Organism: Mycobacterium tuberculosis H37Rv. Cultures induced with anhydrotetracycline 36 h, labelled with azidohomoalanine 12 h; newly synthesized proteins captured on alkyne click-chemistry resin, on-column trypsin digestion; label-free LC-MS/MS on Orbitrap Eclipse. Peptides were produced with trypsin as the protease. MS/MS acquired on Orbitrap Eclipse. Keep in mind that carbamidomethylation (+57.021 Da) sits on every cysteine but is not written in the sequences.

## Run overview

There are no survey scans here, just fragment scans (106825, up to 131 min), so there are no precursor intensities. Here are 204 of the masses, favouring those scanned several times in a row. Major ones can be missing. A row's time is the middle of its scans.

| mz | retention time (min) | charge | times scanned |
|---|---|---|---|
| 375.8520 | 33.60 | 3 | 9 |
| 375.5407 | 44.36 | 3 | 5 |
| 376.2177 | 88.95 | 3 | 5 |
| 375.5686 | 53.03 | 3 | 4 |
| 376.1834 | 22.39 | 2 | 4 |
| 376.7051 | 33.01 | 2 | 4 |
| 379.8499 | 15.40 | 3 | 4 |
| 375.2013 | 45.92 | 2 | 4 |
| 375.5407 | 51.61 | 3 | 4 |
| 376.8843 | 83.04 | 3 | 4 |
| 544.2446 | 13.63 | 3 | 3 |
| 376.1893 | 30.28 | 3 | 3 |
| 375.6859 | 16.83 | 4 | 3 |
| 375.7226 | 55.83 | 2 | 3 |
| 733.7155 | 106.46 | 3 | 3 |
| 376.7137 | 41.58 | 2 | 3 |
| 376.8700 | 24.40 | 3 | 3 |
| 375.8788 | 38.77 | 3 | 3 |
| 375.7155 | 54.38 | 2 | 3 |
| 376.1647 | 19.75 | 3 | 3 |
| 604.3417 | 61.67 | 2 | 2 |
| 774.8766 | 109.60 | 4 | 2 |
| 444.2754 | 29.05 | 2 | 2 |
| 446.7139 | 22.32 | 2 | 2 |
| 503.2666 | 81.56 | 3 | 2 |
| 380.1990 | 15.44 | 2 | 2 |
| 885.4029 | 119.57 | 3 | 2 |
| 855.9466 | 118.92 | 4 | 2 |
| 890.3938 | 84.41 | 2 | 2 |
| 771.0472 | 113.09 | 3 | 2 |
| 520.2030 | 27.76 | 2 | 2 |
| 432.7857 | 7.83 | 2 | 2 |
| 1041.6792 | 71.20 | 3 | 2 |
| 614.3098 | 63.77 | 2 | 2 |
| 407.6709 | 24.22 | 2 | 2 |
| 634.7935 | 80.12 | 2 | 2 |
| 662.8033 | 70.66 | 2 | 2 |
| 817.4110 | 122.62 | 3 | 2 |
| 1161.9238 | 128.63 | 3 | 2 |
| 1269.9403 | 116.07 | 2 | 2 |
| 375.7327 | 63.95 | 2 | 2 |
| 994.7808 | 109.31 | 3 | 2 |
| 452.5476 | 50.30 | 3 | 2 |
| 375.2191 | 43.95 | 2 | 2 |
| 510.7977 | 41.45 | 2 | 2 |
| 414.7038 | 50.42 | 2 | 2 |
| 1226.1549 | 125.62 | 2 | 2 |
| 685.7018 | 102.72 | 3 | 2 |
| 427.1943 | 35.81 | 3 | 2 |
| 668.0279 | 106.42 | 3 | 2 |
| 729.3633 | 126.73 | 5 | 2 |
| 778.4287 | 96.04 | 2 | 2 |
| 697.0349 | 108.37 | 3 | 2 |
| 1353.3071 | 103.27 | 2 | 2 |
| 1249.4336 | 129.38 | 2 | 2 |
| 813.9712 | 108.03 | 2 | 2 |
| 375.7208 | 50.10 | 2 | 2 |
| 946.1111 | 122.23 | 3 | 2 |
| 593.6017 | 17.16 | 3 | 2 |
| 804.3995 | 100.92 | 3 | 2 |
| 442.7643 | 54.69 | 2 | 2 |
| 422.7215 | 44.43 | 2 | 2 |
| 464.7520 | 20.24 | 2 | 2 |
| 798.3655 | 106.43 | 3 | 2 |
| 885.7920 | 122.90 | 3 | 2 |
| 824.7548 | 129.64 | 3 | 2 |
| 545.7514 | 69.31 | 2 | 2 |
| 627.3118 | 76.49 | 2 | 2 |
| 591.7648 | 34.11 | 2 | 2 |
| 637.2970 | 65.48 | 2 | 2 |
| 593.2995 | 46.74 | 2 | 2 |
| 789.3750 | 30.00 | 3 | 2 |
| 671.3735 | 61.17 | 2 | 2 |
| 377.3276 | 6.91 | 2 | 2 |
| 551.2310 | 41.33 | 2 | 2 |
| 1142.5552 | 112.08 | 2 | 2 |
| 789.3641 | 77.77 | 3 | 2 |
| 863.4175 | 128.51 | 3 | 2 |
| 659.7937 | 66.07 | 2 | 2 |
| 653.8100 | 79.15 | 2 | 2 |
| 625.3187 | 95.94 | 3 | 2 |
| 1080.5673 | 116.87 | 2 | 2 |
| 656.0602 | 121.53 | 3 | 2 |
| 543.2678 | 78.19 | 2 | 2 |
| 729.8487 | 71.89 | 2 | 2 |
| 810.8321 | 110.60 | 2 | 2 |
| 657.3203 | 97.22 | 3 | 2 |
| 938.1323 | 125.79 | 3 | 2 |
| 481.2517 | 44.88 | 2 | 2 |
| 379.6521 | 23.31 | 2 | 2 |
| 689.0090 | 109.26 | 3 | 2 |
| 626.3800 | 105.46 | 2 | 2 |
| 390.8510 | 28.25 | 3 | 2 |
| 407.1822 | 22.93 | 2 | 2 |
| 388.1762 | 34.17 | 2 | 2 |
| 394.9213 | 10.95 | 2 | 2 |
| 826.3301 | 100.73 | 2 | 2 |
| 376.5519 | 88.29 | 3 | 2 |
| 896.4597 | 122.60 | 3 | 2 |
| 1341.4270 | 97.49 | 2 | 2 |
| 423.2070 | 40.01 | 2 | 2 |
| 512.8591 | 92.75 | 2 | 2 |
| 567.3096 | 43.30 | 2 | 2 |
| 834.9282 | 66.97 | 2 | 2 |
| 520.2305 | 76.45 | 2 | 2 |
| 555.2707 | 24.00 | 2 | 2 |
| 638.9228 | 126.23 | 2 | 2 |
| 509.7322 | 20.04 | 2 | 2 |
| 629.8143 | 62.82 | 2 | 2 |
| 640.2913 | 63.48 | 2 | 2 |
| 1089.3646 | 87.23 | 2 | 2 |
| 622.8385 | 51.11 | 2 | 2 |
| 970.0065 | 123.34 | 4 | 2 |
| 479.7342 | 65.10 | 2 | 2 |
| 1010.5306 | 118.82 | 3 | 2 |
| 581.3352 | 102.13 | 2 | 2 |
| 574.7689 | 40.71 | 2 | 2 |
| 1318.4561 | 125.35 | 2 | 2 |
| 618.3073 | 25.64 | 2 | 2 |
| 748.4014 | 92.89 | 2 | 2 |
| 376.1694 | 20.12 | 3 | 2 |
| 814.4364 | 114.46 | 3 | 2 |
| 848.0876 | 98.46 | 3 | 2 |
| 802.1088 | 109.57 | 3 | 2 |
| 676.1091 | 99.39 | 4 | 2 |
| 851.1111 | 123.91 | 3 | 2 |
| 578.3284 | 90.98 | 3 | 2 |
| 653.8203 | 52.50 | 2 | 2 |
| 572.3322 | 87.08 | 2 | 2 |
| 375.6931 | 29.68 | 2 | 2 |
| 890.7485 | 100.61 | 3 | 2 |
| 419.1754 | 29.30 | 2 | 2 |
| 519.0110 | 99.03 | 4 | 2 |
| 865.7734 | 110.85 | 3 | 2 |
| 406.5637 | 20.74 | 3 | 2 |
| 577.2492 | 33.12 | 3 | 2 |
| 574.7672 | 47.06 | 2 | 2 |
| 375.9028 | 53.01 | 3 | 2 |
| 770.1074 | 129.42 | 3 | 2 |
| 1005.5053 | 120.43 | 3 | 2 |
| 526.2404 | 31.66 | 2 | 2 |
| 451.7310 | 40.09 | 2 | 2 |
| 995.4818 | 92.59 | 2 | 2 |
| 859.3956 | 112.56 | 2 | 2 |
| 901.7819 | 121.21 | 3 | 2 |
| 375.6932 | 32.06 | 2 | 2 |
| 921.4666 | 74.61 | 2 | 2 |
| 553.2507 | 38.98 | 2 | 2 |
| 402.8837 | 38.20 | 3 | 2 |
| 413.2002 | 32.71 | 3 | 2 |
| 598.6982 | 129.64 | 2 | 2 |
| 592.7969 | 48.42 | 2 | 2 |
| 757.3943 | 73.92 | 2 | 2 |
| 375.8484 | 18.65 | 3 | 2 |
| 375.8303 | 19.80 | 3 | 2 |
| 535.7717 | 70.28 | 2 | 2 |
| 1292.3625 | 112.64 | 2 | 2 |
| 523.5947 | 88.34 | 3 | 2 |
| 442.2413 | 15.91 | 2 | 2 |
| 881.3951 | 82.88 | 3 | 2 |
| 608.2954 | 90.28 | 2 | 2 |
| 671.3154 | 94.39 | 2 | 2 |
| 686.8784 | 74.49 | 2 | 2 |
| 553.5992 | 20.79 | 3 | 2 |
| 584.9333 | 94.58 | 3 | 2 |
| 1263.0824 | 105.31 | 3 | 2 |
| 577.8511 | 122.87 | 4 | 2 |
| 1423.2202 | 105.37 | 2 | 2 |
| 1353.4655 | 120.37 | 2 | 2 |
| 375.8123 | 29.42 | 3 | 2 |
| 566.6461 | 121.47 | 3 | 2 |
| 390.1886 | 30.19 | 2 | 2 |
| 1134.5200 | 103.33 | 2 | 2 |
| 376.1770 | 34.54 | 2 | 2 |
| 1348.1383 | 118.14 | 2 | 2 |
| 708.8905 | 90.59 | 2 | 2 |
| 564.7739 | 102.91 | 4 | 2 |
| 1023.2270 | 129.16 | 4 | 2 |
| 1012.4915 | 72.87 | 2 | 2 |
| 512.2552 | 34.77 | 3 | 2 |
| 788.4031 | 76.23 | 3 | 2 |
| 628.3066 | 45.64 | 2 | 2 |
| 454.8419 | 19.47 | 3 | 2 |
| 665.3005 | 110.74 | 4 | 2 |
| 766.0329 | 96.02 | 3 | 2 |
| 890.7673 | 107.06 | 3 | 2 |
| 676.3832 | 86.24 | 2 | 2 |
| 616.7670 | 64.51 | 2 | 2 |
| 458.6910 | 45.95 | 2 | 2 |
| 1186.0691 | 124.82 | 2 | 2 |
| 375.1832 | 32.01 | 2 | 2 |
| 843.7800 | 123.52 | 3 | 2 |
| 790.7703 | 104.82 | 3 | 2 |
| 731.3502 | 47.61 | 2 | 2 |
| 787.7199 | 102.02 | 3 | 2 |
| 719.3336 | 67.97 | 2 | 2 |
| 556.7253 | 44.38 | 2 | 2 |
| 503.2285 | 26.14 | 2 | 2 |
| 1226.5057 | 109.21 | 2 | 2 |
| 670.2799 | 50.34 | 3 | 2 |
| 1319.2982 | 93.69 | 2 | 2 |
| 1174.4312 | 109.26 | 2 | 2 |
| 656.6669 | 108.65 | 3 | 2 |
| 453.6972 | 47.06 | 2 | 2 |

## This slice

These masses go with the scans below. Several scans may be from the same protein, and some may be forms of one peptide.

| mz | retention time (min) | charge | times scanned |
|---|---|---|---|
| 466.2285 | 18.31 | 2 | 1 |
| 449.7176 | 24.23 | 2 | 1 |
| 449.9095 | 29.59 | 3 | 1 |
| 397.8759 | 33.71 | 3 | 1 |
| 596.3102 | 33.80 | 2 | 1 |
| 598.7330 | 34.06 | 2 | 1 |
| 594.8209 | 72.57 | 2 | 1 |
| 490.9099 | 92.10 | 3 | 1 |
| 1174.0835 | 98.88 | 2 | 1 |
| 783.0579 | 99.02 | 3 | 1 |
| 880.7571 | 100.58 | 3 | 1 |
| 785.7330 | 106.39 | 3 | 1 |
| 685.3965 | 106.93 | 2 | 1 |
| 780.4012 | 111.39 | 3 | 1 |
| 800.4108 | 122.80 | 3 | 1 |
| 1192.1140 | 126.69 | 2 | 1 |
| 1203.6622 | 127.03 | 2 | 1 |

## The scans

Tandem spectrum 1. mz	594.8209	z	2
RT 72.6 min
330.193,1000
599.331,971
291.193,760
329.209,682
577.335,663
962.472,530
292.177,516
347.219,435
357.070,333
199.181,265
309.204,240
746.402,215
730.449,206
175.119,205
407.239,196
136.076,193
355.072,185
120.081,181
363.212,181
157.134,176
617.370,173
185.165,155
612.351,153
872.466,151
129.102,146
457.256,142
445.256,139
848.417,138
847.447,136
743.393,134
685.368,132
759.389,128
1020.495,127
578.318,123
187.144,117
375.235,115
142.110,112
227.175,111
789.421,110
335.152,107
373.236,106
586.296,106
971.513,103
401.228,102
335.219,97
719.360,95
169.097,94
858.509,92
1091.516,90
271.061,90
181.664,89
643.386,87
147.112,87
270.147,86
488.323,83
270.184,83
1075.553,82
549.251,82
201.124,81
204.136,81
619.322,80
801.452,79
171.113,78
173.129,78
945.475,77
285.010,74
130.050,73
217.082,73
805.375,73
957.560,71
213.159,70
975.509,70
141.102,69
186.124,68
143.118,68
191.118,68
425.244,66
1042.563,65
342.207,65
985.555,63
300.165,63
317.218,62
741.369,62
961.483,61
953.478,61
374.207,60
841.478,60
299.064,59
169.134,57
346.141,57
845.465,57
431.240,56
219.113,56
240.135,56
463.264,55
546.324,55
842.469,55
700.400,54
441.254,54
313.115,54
Fragment assignments: F immonium at 120.081, y1 at 175.119, a2 at 199.181, b2 at 227.175, y7(2+) at 300.165, b3 at 342.207, b4-18 at 425.244, y5 at 431.240, y7 at 599.331, y8 at 746.402, y9 at 847.447, y10 at 962.472, y11 at 1075.553
Best hit: LLDTFPAGAGAR (confident)

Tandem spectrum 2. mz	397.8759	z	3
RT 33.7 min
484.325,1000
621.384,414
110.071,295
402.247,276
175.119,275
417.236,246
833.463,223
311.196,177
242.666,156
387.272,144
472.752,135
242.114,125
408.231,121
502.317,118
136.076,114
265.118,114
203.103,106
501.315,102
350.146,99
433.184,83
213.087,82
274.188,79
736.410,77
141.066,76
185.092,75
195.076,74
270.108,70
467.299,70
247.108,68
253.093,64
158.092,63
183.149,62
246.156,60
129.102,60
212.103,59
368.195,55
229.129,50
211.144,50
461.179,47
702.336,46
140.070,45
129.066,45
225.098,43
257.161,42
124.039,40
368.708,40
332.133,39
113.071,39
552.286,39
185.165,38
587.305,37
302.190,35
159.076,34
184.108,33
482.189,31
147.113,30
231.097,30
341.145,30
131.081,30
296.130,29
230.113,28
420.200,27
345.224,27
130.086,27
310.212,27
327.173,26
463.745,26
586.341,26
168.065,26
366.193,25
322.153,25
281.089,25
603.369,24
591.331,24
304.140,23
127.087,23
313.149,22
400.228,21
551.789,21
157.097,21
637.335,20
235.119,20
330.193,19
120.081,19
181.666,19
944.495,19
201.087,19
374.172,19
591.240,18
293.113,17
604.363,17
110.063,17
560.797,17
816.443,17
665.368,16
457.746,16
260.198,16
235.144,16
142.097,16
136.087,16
Fragment assignments: H immonium at 110.071, b2 at 129.066, internal GT-28 at 131.081, internal GT-18 at 141.066, y1-17 at 158.092, internal GT at 159.076, y1 at 175.119, internal PL-28 at 183.149, internal PD-28 at 185.092, internal TE-28 at 203.103, internal PL at 211.144, b3-18 at 212.103, internal PD at 213.087, internal DH-28 at 225.098, b3 at 230.113, internal TE at 231.097, internal HP at 235.119, y4(2+) at 242.666, internal DH at 253.093, y2-17 at 257.161, y2 at 274.188, internal PLV at 310.212, y5(2+) at 311.196, b4-18 at 341.145, internal PDH at 350.146, y6(2+) at 368.708, y3 at 387.272, y7-18(2+) at 408.231, y7(2+) at 417.236, y4-17 at 467.299, y8-18(2+) at 472.752, y4 at 484.325, y10-18(2+) at 551.789, y10(2+) at 560.797, y5-17 at 604.363, y5 at 621.384, y6 at 736.410, y7-17 at 816.443, y7 at 833.463, y8-18 at 944.495
Best hit: AGTEPDHPLVR (confident)

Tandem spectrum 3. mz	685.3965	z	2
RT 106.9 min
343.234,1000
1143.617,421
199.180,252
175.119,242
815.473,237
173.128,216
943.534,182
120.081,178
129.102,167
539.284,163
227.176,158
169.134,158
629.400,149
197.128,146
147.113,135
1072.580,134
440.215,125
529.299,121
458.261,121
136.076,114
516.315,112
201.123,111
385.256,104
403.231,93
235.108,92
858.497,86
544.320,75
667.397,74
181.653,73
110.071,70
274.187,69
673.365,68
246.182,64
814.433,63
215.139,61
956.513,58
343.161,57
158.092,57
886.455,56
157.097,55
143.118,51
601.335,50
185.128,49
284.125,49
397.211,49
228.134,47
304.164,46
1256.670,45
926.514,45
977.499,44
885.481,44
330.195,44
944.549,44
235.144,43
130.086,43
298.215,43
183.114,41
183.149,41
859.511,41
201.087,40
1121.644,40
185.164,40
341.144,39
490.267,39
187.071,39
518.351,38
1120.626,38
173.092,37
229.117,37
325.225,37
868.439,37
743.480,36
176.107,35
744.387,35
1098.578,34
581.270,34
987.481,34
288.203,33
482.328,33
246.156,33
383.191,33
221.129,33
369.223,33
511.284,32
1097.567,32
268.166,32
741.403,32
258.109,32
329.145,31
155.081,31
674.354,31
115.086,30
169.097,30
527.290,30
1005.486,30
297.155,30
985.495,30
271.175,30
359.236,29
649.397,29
Fragment assignments: y1-17 at 158.092, y1 at 175.119, a2 at 199.180, b2 at 227.176, b3 at 298.215, y2 at 304.164, internal AEQ at 329.145, y3 at 403.231, y4 at 516.315, y5 at 629.400, b6 at 741.403, y6 at 815.473, y7-17 at 926.514, y7 at 943.534, y8 at 1072.580, y9 at 1143.617
Best hit: LLAEQWLLVER (confident)

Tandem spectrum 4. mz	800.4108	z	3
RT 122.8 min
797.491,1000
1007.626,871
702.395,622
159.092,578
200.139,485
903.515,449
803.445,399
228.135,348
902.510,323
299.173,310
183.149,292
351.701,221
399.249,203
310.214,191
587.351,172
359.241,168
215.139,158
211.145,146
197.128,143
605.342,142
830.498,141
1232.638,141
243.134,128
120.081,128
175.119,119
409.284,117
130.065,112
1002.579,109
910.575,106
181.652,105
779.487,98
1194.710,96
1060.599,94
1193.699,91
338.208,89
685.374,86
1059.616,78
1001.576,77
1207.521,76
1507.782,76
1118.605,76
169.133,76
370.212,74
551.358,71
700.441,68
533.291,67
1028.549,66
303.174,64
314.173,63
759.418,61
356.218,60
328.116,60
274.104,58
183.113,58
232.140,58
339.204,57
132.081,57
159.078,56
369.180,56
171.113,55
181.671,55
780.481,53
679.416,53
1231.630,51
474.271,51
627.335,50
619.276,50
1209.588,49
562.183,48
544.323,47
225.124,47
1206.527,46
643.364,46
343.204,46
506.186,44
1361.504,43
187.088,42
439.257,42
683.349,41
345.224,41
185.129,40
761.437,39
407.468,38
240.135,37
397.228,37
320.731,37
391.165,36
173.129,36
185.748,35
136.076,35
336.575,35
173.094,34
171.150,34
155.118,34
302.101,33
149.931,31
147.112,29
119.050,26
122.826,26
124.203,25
Fragment assignments: W immonium at 159.092, y1 at 175.119, a2 at 215.139, b2-18 at 225.124, b2 at 243.134, b3-18 at 338.208, b3 at 356.218, y3 at 359.241, y7(2+) at 399.249, internal PLLD at 439.257, y4 at 474.271, y5 at 587.351, b6 at 627.335, y6 at 700.441, y7-18 at 779.487, y7 at 797.491, y8 at 910.575, y9 at 1007.626, y10 at 1193.699, y10+i at 1194.710, b11 at 1206.527
Best hit: ELLAAESM[Oxidation]DTEWPLPLLDLAR (confident)
Looks chimeric with: NIAAPVLVIGFADDVVTPPYLGR/3 at m/z 799.78, with b2 at 228.135, y2 at 232.140, b3 at 299.173, y3 at 345.224, b4 at 370.212, y5 at 605.342, b7 at 679.416, y6 at 702.395, y7 at 803.445, y8 at 902.510, y9 at 1001.576, y11 at 1231.630

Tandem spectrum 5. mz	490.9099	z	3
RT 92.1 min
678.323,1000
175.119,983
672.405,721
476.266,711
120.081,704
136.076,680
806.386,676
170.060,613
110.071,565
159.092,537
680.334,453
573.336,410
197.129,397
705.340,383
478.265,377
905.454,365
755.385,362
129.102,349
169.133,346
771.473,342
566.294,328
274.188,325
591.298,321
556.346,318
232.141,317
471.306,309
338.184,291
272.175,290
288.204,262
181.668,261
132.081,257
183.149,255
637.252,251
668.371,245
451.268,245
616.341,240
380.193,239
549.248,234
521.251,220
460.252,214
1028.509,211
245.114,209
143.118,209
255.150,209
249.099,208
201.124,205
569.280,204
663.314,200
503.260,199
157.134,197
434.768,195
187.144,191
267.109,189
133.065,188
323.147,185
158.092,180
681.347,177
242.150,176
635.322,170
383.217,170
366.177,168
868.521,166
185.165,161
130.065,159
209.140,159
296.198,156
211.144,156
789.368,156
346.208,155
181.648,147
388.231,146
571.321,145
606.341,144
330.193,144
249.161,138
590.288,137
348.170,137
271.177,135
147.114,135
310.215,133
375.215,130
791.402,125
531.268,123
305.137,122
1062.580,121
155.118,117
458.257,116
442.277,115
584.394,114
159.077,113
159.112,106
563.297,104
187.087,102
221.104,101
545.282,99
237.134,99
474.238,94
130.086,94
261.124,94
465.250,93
Fragment assignments: H immonium at 110.071, y1-17 at 158.092, W immonium at 159.092, y1 at 175.119, y2-17 at 271.177, a2 at 272.175, y2 at 288.204, internal HVT at 338.184, internal EHV-18 at 348.170, internal EHV at 366.177, internal IEH at 380.193, y4-18 at 458.257, y4 at 476.266, y5 at 591.298, y6 at 705.340, y7-17 at 789.368, y7 at 806.386, y8 at 905.454
Best hit: WIEHVTNDGMLR (confident)

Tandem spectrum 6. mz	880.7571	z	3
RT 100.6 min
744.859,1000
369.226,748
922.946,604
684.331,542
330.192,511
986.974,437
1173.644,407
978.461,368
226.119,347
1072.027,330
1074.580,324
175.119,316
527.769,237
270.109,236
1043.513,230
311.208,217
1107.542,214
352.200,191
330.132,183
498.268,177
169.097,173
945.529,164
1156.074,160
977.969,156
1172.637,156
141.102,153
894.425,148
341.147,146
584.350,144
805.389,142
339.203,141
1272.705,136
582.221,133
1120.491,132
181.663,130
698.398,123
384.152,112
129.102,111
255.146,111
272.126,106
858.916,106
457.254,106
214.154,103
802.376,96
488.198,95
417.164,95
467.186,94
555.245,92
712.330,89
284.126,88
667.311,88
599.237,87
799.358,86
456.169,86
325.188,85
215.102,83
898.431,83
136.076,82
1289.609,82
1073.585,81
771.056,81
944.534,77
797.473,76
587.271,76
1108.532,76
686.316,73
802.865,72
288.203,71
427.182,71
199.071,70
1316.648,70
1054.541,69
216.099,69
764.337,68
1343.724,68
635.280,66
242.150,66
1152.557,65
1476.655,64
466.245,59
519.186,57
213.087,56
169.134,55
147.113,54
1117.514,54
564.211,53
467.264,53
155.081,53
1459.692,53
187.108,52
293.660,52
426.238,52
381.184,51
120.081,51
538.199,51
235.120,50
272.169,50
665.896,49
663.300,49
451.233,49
Fragment assignments: Y immonium at 136.076, internal PA-28 at 141.102, internal PA at 169.097, y1 at 175.119, a2 at 187.108, internal DP at 213.087, internal IQ-28 at 214.154, b2 at 215.102, internal PAG at 226.119, internal IQ at 242.150, y2-17 at 255.146, internal DGV at 272.126, y2 at 272.169, internal DPA at 284.126, b3 at 330.132, internal PAGI at 339.203, internal DPAG at 341.147, y3-17 at 352.200, y3 at 369.226, b4 at 427.182, internal PAGIQ at 467.264, y4 at 498.268, y9(2+) at 527.769, b6 at 555.245, y6-17 at 667.311, y6 at 684.331, y13(2+) at 744.859, y22(3+) at 771.056, y7 at 799.358, y14(2+) at 802.376, y15(2+) at 858.916, y16(2+) at 894.425, y8 at 898.431, y17(2+) at 922.946, y18-18(2+) at 977.969, y18-17(2+) at 978.461, y18(2+) at 986.974, y19(2+) at 1043.513, y9 at 1054.541, y20(2+) at 1072.027, y21(2+) at 1107.542, b12 at 1152.557, y22(2+) at 1156.074
Best hit: VDDPAGIQGALDGVYDRVDGEEPPR (confident)

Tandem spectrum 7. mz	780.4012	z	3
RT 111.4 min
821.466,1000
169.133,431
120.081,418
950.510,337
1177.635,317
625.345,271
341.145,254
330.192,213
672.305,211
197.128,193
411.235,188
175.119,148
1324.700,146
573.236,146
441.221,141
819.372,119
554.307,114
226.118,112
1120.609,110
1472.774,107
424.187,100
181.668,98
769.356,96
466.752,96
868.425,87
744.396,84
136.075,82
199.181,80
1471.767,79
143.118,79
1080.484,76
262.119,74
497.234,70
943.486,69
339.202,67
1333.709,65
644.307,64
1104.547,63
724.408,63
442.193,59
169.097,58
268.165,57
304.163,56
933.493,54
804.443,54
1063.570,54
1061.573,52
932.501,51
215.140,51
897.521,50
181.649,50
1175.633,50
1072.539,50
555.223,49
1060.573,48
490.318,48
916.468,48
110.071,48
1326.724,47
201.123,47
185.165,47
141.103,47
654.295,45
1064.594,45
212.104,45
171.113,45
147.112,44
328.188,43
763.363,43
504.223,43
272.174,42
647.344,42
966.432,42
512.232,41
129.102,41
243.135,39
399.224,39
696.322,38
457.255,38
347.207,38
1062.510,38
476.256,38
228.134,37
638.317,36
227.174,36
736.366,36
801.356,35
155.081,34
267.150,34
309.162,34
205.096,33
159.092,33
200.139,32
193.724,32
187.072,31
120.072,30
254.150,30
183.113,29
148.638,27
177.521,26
Fragment assignments: H immonium at 110.071, F immonium at 120.081, internal PA-28 at 141.103, internal GI-28 at 143.118, internal PA at 169.097, a2 at 169.133, internal GI at 171.113, y1 at 175.119, b2 at 197.128, internal FG at 205.096, internal IE-28 at 215.140, internal PAG at 226.118, internal GGI at 228.134, internal IE at 243.135, internal FGG at 262.119, internal VPA at 268.165, y2 at 304.163, internal PAGD at 341.145, b4-18 at 347.207, y7(2+) at 411.235, y3-17 at 424.187, y3 at 441.221, internal PAGDT at 442.193, y8-18(2+) at 466.752, y4 at 554.307, internal PAGDTM at 573.236, y5 at 625.345, b7 at 638.317, y6 at 724.408, b8 at 769.356, y7-17 at 804.443, y7 at 821.466, b9 at 868.425, y8-18 at 932.501, y8-17 at 933.493, y8 at 950.510, y10 at 1120.609, y11 at 1177.635, y12 at 1324.700, y13 at 1471.767, y13+i at 1472.774
Best hit: PVPAGDTMVFFGGIEPVALHER (confident)

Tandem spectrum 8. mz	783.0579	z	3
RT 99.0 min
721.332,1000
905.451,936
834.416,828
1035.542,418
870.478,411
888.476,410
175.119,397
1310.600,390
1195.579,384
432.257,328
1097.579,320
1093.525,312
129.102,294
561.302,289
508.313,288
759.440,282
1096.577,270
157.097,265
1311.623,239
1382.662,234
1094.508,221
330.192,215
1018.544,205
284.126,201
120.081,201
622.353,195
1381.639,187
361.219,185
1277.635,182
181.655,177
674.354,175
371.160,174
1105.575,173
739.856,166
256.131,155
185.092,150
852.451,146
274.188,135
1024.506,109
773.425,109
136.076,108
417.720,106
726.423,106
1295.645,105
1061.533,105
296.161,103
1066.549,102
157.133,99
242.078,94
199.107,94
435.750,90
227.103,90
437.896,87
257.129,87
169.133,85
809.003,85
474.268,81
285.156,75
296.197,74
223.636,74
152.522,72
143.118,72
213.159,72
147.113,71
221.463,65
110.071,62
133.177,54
Fragment assignments: F immonium at 120.081, y1 at 175.119, y2 at 274.188, internal PPT at 296.161, y3 at 361.219, y4 at 432.257, internal PPTLV at 508.313, y5 at 561.302, internal PPTLVN at 622.353, y6 at 721.332, b7 at 726.423, y7 at 834.416, y8 at 905.451, y9 at 1018.544, y10 at 1105.575, y12 at 1277.635, b13-18 at 1311.623
Best hit: FAPPTLVNTEGDSLAICEASVR (confident)

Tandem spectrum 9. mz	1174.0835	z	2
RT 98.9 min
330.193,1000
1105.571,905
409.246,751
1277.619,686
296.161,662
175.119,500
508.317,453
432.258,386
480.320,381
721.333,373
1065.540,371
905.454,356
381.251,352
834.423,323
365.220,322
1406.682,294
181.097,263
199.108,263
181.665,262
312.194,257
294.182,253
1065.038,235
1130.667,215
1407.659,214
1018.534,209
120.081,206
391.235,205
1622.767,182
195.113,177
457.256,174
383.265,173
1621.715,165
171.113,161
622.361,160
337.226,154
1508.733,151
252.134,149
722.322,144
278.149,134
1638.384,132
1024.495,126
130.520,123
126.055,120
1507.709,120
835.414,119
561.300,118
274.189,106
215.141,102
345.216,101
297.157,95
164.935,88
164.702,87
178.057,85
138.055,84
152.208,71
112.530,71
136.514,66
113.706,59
Same neutral mass as scan 8, in a different charge state and at about the same time. Shared peaks include that scan's y4, y5, y6, y7, y8, y9, y10 and y12.
Fragment assignments: F immonium at 120.081, y1 at 175.119, y2 at 274.189, internal PPT-18 at 278.149, internal PTL-18 at 294.182, internal PPT at 296.161, internal PTL at 312.194, internal PPTL at 409.246, y4 at 432.258, internal PPTLV at 508.317, y5 at 561.300, internal PPTLVN at 622.361, y6 at 721.333, y7 at 834.423, y8 at 905.454, y9 at 1018.534, y20(2+) at 1065.038, y20(2+)+i at 1065.540, y10 at 1105.571, y12 at 1277.619, y14 at 1507.709
Best hit: FAPPTLVNTEGDSLAICEASVR (confident)

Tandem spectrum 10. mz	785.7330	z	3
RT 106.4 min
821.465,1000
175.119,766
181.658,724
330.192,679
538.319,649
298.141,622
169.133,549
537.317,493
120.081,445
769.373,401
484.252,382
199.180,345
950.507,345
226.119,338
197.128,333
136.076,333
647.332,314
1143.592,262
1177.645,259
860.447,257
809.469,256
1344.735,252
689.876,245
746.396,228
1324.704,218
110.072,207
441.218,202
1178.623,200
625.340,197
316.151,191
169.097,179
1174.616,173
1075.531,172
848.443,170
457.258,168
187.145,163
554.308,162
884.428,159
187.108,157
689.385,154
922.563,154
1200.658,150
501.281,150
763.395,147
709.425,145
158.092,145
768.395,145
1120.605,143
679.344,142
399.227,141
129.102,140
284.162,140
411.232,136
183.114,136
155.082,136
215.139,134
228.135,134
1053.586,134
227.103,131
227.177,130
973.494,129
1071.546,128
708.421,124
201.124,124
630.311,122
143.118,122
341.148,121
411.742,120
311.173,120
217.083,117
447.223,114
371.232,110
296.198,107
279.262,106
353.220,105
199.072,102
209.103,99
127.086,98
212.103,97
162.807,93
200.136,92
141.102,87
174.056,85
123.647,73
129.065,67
Against scan 7, the neutral mass is about 16.00 Da heavier. Recurring here: scan 7's y4, y5, y7, y7(2+), y8, y10, y11 and y12. Shifted by that mass: scan 7's b9 to 884.428.
Fragment assignments: H immonium at 110.072, F immonium at 120.081, y1-17 at 158.092, a2 at 169.133, y1 at 175.119, b2 at 197.128, internal PAG at 226.119, internal GGI at 228.135, internal PAGD at 341.148, y7(2+) at 411.232, y3 at 441.218, y4 at 554.308, y5 at 625.340, y7 at 821.465, b9 at 884.428, y8 at 950.507, y10 at 1120.605, y11 at 1177.645, y12 at 1324.704
Best hit: PVPAGDTM[Oxidation]VFFGGIEPVALHER (confident)

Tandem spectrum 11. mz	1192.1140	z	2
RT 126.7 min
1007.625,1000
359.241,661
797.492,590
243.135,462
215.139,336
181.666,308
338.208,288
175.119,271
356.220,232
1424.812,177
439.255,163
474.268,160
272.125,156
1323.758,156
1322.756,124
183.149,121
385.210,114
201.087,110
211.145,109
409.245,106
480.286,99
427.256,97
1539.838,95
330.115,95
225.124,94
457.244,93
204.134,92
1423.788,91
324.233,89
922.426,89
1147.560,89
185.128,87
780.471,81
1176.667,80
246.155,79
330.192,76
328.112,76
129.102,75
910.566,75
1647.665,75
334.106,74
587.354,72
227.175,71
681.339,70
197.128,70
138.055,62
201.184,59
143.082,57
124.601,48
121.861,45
Compared with scan 4, the neutral mass is about 16.00 Da lighter. Recurring here: scan 4's b3, y1, y3, y4, y5, y7, y8 and y9.
Fragment assignments: internal AA at 143.082, y1 at 175.119, internal PL-28 at 183.149, internal LA at 185.128, internal AE at 201.087, internal PL at 211.145, a2 at 215.139, b2-18 at 225.124, internal LL at 227.175, b2 at 243.135, y2 at 246.155, internal AAE at 272.125, internal SMD at 334.106, b3-18 at 338.208, b3 at 356.220, y3 at 359.241, internal LAAE at 385.210, b4-18 at 409.245, b4 at 427.256, internal PLLD at 439.255, y4-17 at 457.244, y4 at 474.268, b5-18 at 480.286, y5 at 587.354, y7-17 at 780.471, y7 at 797.492, y8 at 910.566, y9 at 1007.625, y10-17 at 1176.667, y11 at 1322.756, y11+i at 1323.758, y12 at 1423.788
Best hit: ELLAAESMDTEWPLPLLDLAR (confident)

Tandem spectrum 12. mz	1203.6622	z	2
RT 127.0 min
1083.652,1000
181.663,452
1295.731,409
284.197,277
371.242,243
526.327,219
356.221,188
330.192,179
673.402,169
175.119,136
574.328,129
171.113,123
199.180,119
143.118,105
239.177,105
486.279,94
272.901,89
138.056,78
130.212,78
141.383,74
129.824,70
Fragment assignments: a2 at 143.118, b2 at 171.113, y1 at 175.119, b3 at 284.197, b5 at 526.327, y5 at 574.328, y6 at 673.402, y10 at 1083.652, y12 at 1295.731
Best hit: AVLIELLDDEPDPVTLVAQLSR (probable)

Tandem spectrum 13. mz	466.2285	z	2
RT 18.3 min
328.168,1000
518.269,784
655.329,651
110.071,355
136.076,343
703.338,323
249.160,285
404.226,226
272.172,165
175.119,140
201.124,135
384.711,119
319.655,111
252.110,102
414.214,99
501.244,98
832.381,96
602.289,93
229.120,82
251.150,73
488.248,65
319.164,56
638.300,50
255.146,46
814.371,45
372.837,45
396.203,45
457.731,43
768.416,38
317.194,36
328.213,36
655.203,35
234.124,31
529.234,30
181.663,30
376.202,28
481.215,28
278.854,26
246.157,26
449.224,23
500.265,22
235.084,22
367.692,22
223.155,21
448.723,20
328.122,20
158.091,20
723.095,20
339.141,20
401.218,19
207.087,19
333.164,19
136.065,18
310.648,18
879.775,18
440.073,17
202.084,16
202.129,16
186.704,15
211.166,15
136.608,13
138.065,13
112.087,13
Fragment assignments: R-17 immonium at 112.087, y1-17 at 158.091, y1 at 175.119, a2 at 201.124, a2+i at 202.129, b2 at 229.120, y2-17 at 255.146, y2 at 272.172, y3 at 401.218, y4 at 488.248, y5 at 602.289, y6 at 703.338, y7-18 at 814.371, y7 at 832.381
Best hit: VETNSEPR (confident)

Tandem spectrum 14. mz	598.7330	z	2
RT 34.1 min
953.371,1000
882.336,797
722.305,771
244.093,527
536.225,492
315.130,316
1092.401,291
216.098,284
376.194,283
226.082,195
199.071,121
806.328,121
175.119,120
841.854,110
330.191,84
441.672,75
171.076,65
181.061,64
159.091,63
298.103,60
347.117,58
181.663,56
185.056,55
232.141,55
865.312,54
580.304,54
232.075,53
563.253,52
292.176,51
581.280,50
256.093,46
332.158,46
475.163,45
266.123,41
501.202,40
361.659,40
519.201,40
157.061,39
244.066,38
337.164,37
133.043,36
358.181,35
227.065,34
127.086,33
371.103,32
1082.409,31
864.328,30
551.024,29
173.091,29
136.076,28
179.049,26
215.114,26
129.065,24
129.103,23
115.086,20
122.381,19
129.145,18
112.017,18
Fragment assignments: C(cam) immonium at 133.043, W immonium at 159.091, y1 at 175.119, y2-17 at 215.114, a2 at 216.098, b2-18 at 226.082, b2-17 at 227.065, internal AC at 232.075, y2 at 232.141, b2 at 244.093, b3-17 at 298.103, b3 at 315.130, internal CW at 347.117, y4-18 at 358.181, y6(2+) at 361.659, y4 at 376.194, y7(2+) at 441.672, b4 at 475.163, y5-17 at 519.201, y5 at 536.225, y6 at 722.305, y7-18 at 864.328, y7-17 at 865.312, y7 at 882.336, y8 at 953.371, y9 at 1082.409
Best hit: NEACWCGSGR (confident)

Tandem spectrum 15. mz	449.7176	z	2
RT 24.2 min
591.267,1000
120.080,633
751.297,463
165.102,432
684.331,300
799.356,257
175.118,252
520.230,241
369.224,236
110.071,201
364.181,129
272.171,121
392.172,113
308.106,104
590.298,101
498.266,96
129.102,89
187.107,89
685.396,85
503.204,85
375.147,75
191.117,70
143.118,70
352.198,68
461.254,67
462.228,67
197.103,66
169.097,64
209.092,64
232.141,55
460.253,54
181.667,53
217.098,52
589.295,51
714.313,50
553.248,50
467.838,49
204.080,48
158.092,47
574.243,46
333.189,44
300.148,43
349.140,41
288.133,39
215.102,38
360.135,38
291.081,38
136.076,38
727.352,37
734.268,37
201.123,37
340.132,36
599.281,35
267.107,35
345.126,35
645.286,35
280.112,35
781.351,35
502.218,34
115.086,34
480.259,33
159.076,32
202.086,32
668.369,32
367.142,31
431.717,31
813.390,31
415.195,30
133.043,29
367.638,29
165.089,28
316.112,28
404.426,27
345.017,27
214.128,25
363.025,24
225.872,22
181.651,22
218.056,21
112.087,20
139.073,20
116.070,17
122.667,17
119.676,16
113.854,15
Relative to scan 6, the neutral mass is about 1741.83 Da lighter. Recurring here: that scan's b2, y1, y2, y3, y4, y6 and y7.
Fragment assignments: R-17 immonium at 112.087, y1-17 at 158.092, y1 at 175.118, a2 at 187.107, b2 at 215.102, y2 at 272.171, internal GEE at 316.112, y3-17 at 352.198, y3 at 369.224, y4-18 at 480.259, y4 at 498.266, y6 at 684.331, y7-18 at 781.351, y7 at 799.356
Best hit: VDGEEPPR (confident)
Looks chimeric with: FCAQCGR/2 at m/z 449.69, with y2 at 232.141, b2 at 308.106, y3 at 392.172, y4 at 520.230, y5 at 591.267, y6 at 751.297

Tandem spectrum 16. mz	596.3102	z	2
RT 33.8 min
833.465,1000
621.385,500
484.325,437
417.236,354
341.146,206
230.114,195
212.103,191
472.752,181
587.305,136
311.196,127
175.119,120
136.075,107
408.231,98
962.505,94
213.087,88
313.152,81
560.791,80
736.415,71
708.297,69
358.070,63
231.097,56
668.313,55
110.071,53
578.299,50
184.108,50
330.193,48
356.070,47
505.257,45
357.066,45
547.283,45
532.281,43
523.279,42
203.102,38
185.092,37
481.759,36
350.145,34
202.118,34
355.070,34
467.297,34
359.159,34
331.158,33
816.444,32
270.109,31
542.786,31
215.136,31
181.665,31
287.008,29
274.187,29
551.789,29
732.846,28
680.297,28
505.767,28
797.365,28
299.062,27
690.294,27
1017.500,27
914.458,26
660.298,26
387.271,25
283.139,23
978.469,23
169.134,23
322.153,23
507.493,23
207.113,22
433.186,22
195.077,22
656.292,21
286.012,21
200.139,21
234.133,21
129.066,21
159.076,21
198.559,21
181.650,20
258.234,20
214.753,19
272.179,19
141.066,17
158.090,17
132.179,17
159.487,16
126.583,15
Same neutral mass as scan 2, in a different charge state and at about the same time. Shared peaks include scan 2's y3, y4, y5, y5(2+), y6, y7, y7(2+) and y10(2+).
Fragment assignments: H immonium at 110.071, b2 at 129.066, internal GT-18 at 141.066, y1-17 at 158.090, internal GT at 159.076, y1 at 175.119, internal PD-28 at 185.092, a3 at 202.118, internal TE-28 at 203.102, b3-18 at 212.103, internal PD at 213.087, b3 at 230.114, internal TE at 231.097, y2 at 274.187, y5(2+) at 311.196, b4-18 at 341.146, internal PDH at 350.145, b4 at 359.159, y3 at 387.271, y7-18(2+) at 408.231, y7(2+) at 417.236, y4-17 at 467.297, y8-18(2+) at 472.752, y8(2+) at 481.759, y4 at 484.325, y9-18(2+) at 523.279, y9(2+) at 532.281, y10-18(2+) at 551.789, y10(2+) at 560.791, precursor-18(2+) at 587.305, y5 at 621.385, a7 at 680.297, b7-18 at 690.294, b7 at 708.297, y6 at 736.415, y7-17 at 816.444, y7 at 833.465, y8 at 962.505, b10 at 1017.500
Best hit: AGTEPDHPLVR (confident)

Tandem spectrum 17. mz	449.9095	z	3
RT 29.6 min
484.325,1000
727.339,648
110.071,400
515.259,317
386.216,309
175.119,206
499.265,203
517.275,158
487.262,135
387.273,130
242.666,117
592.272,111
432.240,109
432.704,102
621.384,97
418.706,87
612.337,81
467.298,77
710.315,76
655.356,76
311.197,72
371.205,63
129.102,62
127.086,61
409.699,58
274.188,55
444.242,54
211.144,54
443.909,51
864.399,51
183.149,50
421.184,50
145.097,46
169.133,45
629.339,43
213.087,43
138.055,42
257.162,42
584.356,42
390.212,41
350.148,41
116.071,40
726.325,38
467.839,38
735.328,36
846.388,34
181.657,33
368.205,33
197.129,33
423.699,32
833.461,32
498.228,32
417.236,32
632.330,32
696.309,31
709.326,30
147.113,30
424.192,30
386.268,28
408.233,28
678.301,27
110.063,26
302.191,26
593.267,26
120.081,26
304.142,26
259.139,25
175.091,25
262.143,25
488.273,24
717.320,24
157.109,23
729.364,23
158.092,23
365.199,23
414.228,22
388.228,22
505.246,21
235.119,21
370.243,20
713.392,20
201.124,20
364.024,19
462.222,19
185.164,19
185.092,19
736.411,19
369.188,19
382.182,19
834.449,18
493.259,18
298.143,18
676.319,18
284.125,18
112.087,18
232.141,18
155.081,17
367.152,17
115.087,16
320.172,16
Against scan 2, this peptide measures about 156.10 Da heavier. Shared peaks include scan 2's y3, y4, y4(2+), y5, y5(2+), y6, y7 and y7(2+). Moved by the same mass: that scan's b3 to 386.216 (b4 here).
Fragment assignments: H immonium at 110.071, R-17 immonium at 112.087, y1-18 at 157.109, y1-17 at 158.092, y1 at 175.119, internal PL-28 at 183.149, internal PD-28 at 185.092, internal PL at 211.144, internal PD at 213.087, internal HP at 235.119, y4(2+) at 242.666, y2-17 at 257.162, y2 at 274.188, b6-17(2+) at 298.143, y5(2+) at 311.197, internal PDH at 350.148, b4-18 at 368.205, b4-17 at 369.188, y3-17 at 370.243, b4 at 386.216, y3 at 387.273, y7-18(2+) at 408.233, y7(2+) at 417.236, b8-18(2+) at 423.699, b8-17(2+) at 424.192, b8(2+) at 432.704, precursor-18(3+) at 443.909, precursor-18(3+)+i at 444.242, y4-17 at 467.298, y4 at 484.325, a5 at 487.262, b5-17 at 498.228, b5 at 515.259, y5 at 621.384, b7-18 at 709.326, b7-17 at 710.315, b7 at 727.339, y6 at 736.411, y7 at 833.461, b8-18 at 846.388, b8 at 864.399
Best hit: RAGTEPDHPLVR (confident)

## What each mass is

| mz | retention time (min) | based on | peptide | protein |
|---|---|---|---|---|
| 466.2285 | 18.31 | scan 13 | VETNSEPR | Uncharacterized protein (I6Y897) |
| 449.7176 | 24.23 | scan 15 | VDGEEPPR | Uncharacterized protein (I6Y897) |
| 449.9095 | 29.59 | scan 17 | RAGTEPDHPLVR | Uncharacterized protein (I6Y897) |
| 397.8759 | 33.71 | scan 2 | AGTEPDHPLVR | Uncharacterized protein (I6Y897) |
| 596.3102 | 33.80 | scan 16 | AGTEPDHPLVR | Uncharacterized protein (I6Y897) |
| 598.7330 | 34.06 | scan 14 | NEACWCGSGR | Uncharacterized protein (I6Y897) |
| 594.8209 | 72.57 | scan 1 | LLDTFPAGAGAR | Uncharacterized protein (I6Y897) |
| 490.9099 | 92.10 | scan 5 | WIEHVTNDGMLR | Uncharacterized protein (I6Y897) |
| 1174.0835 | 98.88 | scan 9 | FAPPTLVNTEGDSLAICEASVR | Uncharacterized protein (I6Y897) |
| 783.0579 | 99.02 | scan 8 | FAPPTLVNTEGDSLAICEASVR | Uncharacterized protein (I6Y897) |
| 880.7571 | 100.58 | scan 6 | VDDPAGIQGALDGVYDRVDGEEPPR | Uncharacterized protein (I6Y897) |
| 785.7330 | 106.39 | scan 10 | PVPAGDTM[Oxidation]VFFGGIEPVALHER | Uncharacterized protein (I6Y897) |
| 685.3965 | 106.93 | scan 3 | LLAEQWLLVER | Uncharacterized protein (I6Y897) |
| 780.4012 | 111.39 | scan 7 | PVPAGDTMVFFGGIEPVALHER | Uncharacterized protein (I6Y897) |
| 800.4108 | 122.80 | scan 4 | ELLAAESM[Oxidation]DTEWPLPLLDLAR | Uncharacterized protein (I6Y897) |
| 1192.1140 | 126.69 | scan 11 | ELLAAESMDTEWPLPLLDLAR | Uncharacterized protein (I6Y897) |
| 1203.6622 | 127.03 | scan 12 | AVLIELLDDEPDPVTLVAQLSR | Uncharacterized protein (I6Y897) |

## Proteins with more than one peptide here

- Scans 1, 2, 3, 4, 5, 6, 7, 8, 9, 10, 11, 12, 13, 14, 15, 16 and 17: 13 peptides of Uncharacterized protein (Rv0613c, I6Y897). These scans cover residues 386-406, 423-434, 450-459, 553-563, 609-652, 654-712, 726-733 and 830-841 of its 855 residues.